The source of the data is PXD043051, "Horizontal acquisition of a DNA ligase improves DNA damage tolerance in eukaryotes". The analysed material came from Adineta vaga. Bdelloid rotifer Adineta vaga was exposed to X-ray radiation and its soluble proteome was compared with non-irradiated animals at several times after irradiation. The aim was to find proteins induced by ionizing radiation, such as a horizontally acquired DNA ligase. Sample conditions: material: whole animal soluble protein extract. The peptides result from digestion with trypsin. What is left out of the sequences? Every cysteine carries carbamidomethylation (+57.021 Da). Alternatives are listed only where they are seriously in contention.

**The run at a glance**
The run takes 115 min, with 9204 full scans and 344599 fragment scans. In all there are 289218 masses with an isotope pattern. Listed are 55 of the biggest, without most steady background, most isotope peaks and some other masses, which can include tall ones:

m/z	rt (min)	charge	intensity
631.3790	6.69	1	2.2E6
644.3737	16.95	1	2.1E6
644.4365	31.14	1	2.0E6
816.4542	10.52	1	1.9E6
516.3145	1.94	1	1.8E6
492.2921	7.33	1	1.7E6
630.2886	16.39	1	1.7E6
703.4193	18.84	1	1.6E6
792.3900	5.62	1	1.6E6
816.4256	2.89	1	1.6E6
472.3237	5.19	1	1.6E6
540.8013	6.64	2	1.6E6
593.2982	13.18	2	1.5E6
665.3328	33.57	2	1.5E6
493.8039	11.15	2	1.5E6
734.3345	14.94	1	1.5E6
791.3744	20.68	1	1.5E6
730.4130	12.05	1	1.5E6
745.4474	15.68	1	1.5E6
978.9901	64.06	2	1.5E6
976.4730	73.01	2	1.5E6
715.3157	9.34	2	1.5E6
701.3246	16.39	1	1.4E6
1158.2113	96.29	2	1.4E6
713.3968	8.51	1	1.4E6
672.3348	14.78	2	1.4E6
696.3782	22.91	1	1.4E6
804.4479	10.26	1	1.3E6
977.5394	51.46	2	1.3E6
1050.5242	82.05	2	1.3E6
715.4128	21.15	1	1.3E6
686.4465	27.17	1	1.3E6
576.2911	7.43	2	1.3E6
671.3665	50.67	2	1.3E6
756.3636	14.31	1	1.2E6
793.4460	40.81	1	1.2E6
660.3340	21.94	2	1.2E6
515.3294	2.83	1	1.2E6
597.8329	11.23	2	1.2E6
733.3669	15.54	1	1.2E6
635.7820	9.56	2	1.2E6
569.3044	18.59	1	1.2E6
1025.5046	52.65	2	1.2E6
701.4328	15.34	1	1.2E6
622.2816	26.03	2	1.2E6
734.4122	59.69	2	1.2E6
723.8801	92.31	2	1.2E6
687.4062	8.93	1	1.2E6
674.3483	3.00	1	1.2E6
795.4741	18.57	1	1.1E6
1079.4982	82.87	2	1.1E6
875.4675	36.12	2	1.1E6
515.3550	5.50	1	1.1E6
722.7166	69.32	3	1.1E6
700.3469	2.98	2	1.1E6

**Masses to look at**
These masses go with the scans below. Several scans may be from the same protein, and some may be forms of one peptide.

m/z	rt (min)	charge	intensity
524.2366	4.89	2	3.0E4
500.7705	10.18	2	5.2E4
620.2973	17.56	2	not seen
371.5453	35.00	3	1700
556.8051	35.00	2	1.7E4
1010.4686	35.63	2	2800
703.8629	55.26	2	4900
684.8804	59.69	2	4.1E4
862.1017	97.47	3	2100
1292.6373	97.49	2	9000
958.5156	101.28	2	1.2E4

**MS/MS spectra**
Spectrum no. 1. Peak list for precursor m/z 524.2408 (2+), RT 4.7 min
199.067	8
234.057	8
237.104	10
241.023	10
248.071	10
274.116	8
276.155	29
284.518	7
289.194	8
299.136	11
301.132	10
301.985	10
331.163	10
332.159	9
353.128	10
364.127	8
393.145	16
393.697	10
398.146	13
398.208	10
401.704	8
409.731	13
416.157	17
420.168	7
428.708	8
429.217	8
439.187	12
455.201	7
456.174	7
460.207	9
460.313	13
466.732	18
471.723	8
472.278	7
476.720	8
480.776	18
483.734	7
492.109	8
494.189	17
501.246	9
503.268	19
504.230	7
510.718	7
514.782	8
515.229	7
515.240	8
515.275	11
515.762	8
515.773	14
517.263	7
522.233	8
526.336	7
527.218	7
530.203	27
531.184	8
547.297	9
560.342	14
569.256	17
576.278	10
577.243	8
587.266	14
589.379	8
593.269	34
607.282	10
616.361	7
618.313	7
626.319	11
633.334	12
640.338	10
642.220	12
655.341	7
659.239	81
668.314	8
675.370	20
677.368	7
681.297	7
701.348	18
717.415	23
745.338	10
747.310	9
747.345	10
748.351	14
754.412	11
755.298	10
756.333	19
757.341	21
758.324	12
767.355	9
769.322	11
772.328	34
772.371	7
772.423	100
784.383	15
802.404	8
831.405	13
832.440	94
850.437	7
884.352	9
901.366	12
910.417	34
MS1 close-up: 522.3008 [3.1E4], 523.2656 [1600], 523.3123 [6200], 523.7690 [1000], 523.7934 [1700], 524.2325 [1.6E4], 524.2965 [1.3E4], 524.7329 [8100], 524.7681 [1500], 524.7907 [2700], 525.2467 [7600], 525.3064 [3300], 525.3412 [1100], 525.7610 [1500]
Top hit: HYDNEIEK [strong]
Peak identities: y2 = 276.16 | b2 = 301.13 | YDN internal = 393.15 | b3-18 = 398.15 | b3 = 416.16 | y4-17 = 501.25 | parent-18^2+ = 515.24 | b4 = 530.20 | b5-17 = 642.22 | b5 = 659.24 | y6 = 747.35 | b6-17 = 755.30 | b6 = 772.33 | b7-17 = 884.35 | b7 = 901.37 | y7 = 910.42

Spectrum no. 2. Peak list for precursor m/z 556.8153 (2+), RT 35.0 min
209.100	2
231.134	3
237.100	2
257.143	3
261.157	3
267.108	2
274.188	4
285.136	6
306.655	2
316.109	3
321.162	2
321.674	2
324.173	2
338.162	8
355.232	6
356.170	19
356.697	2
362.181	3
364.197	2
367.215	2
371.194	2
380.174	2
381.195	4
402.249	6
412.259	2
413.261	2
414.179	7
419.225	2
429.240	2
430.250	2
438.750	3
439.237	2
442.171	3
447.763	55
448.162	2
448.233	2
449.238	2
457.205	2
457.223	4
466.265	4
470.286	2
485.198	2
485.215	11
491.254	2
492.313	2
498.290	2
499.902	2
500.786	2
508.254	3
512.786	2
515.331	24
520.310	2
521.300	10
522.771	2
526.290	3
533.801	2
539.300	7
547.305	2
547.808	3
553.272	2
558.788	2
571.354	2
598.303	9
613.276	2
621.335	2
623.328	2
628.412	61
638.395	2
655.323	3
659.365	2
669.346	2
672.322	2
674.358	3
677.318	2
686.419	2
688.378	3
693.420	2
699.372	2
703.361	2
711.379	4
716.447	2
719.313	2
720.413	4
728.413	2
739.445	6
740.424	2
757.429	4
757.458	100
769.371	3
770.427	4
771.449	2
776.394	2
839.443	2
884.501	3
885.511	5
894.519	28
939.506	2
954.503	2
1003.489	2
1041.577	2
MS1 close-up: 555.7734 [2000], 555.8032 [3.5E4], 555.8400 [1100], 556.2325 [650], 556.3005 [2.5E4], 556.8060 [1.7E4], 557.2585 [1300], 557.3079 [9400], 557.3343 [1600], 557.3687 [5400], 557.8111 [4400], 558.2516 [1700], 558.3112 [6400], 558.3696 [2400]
Top hit: AFHELLQVR [very strong]
Peak identities: HE internal = 267.11 | y2 = 274.19 | FH internal = 285.14 | b3-18 = 338.16 | LLQ internal = 355.23 | b3 = 356.17 | y3 = 402.25 | FHE internal = 414.18 | y7-18^2+ = 438.75 | y7^2+ = 447.76 | a4 = 457.22 | b4 = 485.22 | y8-17^2+ = 512.79 | y4 = 515.33 | y8^2+ = 521.30 | parent-18^2+ = 547.81 | b5 = 598.30 | y5 = 628.41 | b6 = 711.38 | y6-18 = 739.45 | y6-17 = 740.42 | y6 = 757.46 | b7 = 839.44 | y7 = 894.52 | y8 = 1041.58

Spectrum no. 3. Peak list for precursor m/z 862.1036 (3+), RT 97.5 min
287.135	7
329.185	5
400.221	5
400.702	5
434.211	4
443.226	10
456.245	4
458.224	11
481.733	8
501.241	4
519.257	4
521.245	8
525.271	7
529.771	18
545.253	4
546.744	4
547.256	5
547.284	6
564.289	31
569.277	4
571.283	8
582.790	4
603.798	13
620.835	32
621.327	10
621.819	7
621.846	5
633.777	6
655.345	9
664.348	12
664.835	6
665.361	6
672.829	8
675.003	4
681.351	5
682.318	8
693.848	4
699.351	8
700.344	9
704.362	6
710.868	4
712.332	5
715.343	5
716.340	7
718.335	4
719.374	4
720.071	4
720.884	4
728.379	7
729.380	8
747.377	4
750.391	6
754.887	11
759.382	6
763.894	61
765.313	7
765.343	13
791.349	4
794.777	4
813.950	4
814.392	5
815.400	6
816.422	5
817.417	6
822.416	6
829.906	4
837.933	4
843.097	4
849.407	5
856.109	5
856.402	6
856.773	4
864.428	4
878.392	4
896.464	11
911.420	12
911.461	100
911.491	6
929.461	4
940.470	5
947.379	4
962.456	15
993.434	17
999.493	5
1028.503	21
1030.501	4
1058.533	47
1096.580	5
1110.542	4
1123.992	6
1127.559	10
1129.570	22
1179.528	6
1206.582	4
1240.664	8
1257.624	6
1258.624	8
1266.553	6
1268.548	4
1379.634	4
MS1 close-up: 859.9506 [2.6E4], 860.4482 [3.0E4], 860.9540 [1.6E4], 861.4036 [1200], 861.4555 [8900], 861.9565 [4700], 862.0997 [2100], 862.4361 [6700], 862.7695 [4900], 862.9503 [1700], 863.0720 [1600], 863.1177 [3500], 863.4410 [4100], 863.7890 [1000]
Top hit: QSNIQQTIDVLSQAFPVFETYR [very strong]
Peak identities: SQA internal = 287.14 | LSQ internal = 329.19 | LSQA internal = 400.22 | b4 = 443.23 | QTID internal = 458.22 | y8-17^2+ = 521.25 | y8^2+ = 529.77 | b5 = 571.28 | y11^2+ = 672.83 | b6-17 = 682.32 | b6 = 699.35 | y5 = 715.34 | y12^2+ = 729.38 | parent-18^3+ = 856.11 | b8-17 = 896.46 | y7 = 911.46 | b9 = 1028.50 | y8 = 1058.53 | b10-17 = 1110.54 | b10 = 1127.56 | y9 = 1129.57 | b11 = 1240.66 | y10 = 1257.62 | y10 iso1 = 1258.62

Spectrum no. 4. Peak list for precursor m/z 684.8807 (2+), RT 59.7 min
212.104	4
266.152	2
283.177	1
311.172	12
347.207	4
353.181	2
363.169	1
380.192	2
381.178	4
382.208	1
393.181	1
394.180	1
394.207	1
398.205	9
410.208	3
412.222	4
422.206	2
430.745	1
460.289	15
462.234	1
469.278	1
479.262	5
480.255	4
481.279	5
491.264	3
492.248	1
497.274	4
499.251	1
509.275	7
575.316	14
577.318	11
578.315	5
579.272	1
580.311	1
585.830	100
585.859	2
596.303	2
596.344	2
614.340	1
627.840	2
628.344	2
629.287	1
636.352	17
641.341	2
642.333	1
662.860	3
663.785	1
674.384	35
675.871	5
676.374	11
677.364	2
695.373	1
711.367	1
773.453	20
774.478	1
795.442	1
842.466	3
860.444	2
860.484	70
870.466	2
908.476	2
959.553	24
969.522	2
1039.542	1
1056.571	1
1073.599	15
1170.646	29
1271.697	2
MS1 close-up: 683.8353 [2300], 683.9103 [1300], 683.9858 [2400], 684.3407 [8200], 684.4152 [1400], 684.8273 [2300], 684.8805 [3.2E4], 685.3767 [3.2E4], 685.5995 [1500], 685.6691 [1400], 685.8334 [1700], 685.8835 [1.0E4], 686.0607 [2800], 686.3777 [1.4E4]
Top hit: not identified

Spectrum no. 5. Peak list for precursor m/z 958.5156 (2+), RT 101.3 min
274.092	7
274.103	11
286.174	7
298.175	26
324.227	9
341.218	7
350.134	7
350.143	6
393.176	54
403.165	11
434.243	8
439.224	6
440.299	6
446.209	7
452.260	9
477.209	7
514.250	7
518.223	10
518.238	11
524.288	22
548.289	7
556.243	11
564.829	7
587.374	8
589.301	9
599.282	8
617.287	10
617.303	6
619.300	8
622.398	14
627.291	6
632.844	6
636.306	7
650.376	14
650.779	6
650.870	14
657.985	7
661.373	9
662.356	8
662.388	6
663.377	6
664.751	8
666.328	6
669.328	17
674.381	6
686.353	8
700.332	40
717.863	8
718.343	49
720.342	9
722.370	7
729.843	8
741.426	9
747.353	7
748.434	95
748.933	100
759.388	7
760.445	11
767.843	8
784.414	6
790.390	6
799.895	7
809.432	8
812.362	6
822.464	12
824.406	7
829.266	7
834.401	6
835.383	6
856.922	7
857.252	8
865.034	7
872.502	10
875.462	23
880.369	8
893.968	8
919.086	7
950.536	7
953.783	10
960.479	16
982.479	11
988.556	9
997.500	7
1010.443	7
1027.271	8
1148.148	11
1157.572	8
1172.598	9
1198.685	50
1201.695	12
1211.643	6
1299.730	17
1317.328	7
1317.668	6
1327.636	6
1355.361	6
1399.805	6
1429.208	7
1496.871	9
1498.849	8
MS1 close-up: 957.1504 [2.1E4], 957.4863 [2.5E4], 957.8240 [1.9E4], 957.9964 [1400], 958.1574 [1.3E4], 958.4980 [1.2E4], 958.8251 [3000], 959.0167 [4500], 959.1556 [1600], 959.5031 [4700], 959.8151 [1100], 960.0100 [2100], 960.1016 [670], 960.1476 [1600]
Top hit: ESGFPVTPLLDVLMELR [strong]; or ESGFPVTPLLDVIMELR [very weak]
Mass alone cannot separate the I and L versions.
Peak identities for the first candidate: b3 = 274.10 | PVT internal = 298.18 | PLL internal = 324.23 | b4-18 = 403.17 | b5 = 518.22 | y4 = 548.29 | a6 = 589.30 | b6-18 = 599.28 | b6 = 617.29 | y11^2+ = 650.38 | y5 = 661.37 | b7-18 = 700.33 | b7 = 718.34 | y13^2+ = 748.43 | y13^2+ iso1 = 748.93 | y6 = 760.45 | y7 = 875.46 | y8 = 988.56 | y10 = 1198.69 | y11 = 1299.73

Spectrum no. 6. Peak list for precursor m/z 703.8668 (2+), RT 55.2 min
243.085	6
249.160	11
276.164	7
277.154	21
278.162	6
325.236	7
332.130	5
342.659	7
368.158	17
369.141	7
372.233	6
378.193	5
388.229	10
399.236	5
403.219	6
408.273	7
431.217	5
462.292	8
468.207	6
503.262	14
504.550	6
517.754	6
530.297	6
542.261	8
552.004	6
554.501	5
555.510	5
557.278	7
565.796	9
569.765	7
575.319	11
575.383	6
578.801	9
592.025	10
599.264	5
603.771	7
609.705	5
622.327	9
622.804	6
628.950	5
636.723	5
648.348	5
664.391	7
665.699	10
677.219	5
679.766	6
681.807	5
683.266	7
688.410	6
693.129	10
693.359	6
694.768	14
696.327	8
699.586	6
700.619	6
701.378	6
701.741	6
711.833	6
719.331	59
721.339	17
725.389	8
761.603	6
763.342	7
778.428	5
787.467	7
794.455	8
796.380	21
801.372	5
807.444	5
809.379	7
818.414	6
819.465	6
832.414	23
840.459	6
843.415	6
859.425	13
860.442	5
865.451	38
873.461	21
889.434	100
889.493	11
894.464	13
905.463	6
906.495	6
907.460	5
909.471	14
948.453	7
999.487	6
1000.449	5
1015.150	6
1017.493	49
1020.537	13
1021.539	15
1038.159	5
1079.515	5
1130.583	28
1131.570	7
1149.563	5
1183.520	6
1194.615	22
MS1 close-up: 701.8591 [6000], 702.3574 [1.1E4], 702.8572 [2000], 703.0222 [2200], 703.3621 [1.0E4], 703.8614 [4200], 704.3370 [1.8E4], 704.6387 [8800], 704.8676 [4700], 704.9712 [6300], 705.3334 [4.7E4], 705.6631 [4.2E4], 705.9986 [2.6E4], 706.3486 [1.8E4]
Top hit: YLLQGLSEDVNR [very strong]
Peak identities: a2 = 249.16 | b2 = 277.15 | b3-18 = 372.23 | y3 = 388.23 | y4 = 503.26 | y10-17^2+ = 557.28 | y10^2+ = 565.80 | b5 = 575.32 | y11^2+ = 622.33 | b6 = 688.41 | y6 = 719.33 | y7 = 832.41 | y8 = 889.43 | y9-18 = 999.49 | y9 = 1017.49 | y10 = 1130.58

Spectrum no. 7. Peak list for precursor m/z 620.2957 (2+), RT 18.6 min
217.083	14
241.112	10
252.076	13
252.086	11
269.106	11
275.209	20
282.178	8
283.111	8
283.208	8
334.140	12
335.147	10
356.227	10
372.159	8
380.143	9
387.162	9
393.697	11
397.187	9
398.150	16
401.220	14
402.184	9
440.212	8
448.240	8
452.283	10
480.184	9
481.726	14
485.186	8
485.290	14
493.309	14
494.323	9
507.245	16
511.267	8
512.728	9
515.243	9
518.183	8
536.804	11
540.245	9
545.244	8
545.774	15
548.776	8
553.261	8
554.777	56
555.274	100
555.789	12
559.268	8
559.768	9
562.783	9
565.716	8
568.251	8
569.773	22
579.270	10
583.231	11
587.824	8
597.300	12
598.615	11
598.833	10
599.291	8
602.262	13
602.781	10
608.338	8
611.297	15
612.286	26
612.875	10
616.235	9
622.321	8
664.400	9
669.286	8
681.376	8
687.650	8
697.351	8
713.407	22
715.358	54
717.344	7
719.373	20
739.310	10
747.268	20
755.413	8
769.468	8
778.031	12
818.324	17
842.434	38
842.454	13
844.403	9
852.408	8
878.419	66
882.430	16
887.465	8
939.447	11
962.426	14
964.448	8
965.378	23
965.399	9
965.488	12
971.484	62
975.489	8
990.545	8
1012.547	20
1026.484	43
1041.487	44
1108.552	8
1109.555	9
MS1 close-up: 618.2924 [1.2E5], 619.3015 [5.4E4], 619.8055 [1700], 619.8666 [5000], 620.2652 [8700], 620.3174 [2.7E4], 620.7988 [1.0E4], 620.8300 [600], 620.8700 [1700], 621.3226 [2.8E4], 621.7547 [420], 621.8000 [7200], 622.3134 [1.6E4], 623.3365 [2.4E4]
Top hit: MHESFDAFKK [very strong]
Peak identities: a2 = 241.11 | b2 = 269.11 | y2 = 275.21 | FDA internal = 334.14 | b3-18 = 380.14 | b3 = 398.15 | b4 = 485.19 | y4 = 493.31 | y9-18^2+ = 545.77 | y9^2+ = 554.78 | y5 = 608.34 | parent-18^2+ = 611.30 | b6 = 747.27 | y6 = 755.41 | b7 = 818.32 | y7 = 842.43 | b8 = 965.38 | y8 = 971.48 | y9 = 1108.55 | y9 iso1 = 1109.56

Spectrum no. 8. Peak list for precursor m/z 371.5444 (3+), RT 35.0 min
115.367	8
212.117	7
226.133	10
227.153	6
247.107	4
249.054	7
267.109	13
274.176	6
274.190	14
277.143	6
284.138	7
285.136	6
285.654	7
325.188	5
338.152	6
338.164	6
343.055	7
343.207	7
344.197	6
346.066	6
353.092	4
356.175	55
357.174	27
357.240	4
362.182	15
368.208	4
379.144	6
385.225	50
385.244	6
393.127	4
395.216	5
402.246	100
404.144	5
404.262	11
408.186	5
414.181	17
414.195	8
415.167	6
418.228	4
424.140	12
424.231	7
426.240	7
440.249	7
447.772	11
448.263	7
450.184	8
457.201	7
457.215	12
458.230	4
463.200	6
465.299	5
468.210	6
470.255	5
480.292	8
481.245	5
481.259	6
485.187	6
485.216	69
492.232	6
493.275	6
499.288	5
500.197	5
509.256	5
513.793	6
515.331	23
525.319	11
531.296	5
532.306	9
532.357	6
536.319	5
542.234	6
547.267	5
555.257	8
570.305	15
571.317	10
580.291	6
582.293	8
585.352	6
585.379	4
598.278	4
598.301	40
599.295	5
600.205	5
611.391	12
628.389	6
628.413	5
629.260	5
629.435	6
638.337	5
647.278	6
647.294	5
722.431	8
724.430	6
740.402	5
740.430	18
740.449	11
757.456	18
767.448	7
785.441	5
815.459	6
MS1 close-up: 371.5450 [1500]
The same neutral mass as scan 2, at another charge and at about the same time. The peaks in common include that scan's b3, b4, b5, y2, y3, y4, y5 and y6.
Top hit: AFHELLQVR [very strong]
Peak identities: HE internal = 267.11 | y2 = 274.19 | FH internal = 285.14 | b3-18 = 338.16 | b3 = 356.18 | y3-17 = 385.23 | y3 = 402.25 | FHE internal = 414.18 | b4 = 485.22 | HELL internal = 493.28 | y4 = 515.33 | a5 = 570.31 | b5-18 = 580.29 | b5 = 598.30 | y5-17 = 611.39 | y5 = 628.41 | y6-17 = 740.43 | y6 = 757.46

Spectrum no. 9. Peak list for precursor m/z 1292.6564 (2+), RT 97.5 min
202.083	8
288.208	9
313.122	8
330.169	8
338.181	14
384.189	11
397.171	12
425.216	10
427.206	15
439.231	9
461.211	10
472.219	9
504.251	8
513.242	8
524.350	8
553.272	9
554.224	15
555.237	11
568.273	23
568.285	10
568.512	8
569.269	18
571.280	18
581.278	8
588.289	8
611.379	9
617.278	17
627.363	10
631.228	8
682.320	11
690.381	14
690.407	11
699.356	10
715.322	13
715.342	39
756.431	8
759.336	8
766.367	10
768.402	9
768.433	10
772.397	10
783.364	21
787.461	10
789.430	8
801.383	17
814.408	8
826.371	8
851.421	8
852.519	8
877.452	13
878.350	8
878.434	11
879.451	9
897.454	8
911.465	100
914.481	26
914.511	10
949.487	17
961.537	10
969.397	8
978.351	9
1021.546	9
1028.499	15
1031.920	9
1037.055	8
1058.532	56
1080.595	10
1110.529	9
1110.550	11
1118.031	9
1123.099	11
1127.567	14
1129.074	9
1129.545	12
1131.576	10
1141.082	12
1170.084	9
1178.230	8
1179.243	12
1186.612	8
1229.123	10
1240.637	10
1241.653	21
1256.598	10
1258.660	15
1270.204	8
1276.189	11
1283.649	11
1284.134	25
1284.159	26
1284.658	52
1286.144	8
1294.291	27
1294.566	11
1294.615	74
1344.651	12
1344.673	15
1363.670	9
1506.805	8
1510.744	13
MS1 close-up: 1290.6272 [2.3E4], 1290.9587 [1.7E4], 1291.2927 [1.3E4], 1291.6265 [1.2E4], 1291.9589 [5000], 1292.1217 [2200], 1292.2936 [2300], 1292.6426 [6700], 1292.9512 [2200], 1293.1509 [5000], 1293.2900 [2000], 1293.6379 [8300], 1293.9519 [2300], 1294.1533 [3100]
The same neutral mass as scan 3, in a different charge state and at about the same time. Recurring here: that scan's b6, b9, b10, b11, y5, y7, y8 and y9.
Top hit: QSNIQQTIDVLSQAFPVFETYR [very strong]
Peak identities: y2 = 338.18 | b4-18 = 425.22 | y3 = 439.23 | b5-18 = 553.27 | y4 = 568.27 | b5 = 571.28 | b6-17 = 682.32 | b6 = 699.36 | y5 = 715.34 | b7-17 = 783.36 | y6 = 814.41 | y7 = 911.47 | b9 = 1028.50 | y8 = 1058.53 | b10-17 = 1110.55 | b10 = 1127.57 | y9 = 1129.55 | b11 = 1240.64 | parent-18^2+ = 1283.65 | parent-17^2+ = 1284.13 | parent-18^2+ iso1 = 1284.16 | parent-18^2+ iso2 = 1284.66 | y11 = 1344.65

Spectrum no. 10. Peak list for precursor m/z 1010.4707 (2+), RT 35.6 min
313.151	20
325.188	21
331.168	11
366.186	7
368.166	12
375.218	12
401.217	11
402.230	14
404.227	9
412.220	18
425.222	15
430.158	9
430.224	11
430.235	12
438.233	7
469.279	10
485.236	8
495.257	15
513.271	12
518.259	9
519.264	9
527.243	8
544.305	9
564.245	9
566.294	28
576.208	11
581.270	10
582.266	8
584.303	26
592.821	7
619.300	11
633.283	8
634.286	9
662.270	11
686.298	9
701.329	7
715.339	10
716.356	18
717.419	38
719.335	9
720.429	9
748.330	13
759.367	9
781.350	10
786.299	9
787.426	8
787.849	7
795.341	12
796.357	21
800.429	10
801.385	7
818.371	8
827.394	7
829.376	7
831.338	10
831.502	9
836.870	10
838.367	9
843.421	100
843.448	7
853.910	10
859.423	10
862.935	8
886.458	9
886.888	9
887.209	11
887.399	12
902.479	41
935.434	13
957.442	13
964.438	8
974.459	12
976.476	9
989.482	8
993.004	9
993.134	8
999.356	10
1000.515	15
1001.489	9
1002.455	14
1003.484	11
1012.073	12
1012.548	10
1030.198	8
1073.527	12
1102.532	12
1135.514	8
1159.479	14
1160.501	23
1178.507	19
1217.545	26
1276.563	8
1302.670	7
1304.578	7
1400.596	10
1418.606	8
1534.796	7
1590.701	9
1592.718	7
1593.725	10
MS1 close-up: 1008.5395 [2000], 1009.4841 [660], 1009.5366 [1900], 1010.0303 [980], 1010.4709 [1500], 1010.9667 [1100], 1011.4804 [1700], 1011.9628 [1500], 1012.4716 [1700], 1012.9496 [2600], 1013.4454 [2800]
Top hit: ASATVTANSDQMPLDNQEK [very strong]
Peak identities: b4-18 = 313.15 | b5-18 = 412.22 | b5 = 430.24 | b6-18 = 513.27 | y4 = 518.26 | b7-18 = 584.30 | y5 = 633.28 | b8 = 716.36 | y15-17^2+ = 836.87 | y7 = 843.42 | y16-17^2+ = 887.40 | y8-17 = 957.44 | y8 = 974.46 | y9 = 1102.53 | b12-17 = 1160.50 | y10 = 1217.55 | y11 = 1304.58 | y12-18 = 1400.60 | y12 = 1418.61 | y14 = 1590.70

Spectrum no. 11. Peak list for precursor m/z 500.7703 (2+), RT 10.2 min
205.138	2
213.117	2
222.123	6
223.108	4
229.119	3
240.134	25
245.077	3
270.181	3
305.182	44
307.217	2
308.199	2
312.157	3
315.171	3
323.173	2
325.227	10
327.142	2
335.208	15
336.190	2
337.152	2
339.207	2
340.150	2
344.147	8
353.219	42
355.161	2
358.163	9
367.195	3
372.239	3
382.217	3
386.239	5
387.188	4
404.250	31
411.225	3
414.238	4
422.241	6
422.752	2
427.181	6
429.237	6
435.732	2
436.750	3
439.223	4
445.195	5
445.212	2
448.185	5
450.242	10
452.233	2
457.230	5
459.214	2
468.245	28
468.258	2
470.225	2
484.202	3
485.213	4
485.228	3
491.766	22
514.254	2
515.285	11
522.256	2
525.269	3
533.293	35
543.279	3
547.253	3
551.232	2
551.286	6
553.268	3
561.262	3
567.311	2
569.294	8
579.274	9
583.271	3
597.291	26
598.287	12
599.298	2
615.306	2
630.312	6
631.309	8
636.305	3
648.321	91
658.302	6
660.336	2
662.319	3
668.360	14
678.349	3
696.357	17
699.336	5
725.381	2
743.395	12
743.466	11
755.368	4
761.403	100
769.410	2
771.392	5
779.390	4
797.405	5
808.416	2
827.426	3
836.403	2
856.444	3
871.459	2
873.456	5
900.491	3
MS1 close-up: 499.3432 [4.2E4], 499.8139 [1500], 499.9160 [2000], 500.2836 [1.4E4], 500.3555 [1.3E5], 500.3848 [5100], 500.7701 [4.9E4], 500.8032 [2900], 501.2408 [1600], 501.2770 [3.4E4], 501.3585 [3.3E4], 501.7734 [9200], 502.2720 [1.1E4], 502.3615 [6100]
Top hit: (pyro)-QKLDEEKK [strong]
Peak identities: b2-18 = 222.12 | b2-17 = 223.11 | LD internal = 229.12 | b2 = 240.13 | DE internal = 245.08 | a3 = 325.23 | b3-18 = 335.21 | b3-17 = 336.19 | LDE-18 internal = 340.15 | b3 = 353.22 | LDE internal = 358.16 | y3-18 = 386.24 | EEK internal = 387.19 | y3 = 404.25 | b4 = 468.25 | parent-18^2+ = 491.77 | y4-18 = 515.29 | y4 = 533.29 | a5 = 569.29 | b5-18 = 579.27 | b5 = 597.29 | y5-18 = 630.31 | y5 = 648.32 | y6-18 = 743.40 | y6 = 761.40

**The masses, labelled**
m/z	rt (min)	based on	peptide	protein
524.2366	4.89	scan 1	HYDNEIEK	Exocyst complex component (A0A813U518)
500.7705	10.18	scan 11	(pyro)-QKLDEEKK	Uncharacterized protein (A0A819F6H7)
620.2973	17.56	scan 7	MHESFDAFKK	Exocyst complex component (A0A813U518)
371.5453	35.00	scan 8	AFHELLQVR	Exocyst complex component (A0A813U518)
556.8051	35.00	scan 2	AFHELLQVR	Exocyst complex component (A0A813U518)
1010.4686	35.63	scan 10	ASATVTANSDQMPLDNQEK	Uncharacterized protein (A0A819F6H7)
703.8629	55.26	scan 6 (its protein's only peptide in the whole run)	YLLQGLSEDVNR	Ubiquitin carboxyl-terminal hydrolase (A0A815N8Z6) (rests on one peptide)
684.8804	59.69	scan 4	unknown	-
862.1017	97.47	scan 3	QSNIQQTIDVLSQAFPVFETYR	Exocyst complex component (A0A813U518)
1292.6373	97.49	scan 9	QSNIQQTIDVLSQAFPVFETYR	Exocyst complex component (A0A813U518)
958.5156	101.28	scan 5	ESGFPVTPLLDVLMELR	a variant or close relative of Exocyst complex component (A0A813U518)

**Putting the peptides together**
- Scans 1, 2, 3, 5, 7, 8 and 9: 5 peptides of Exocyst complex component (XAT740_LOCUS3854, A0A813U518, Adineta ricciae) or of its close relatives.
- Scans 10 and 11: 2 peptides of Uncharacterized protein (KXQ929_LOCUS20763, A0A819F6H7, Adineta steineri). These scans cover residues 1330-1348 and 1451-1458 of its 2832 residues.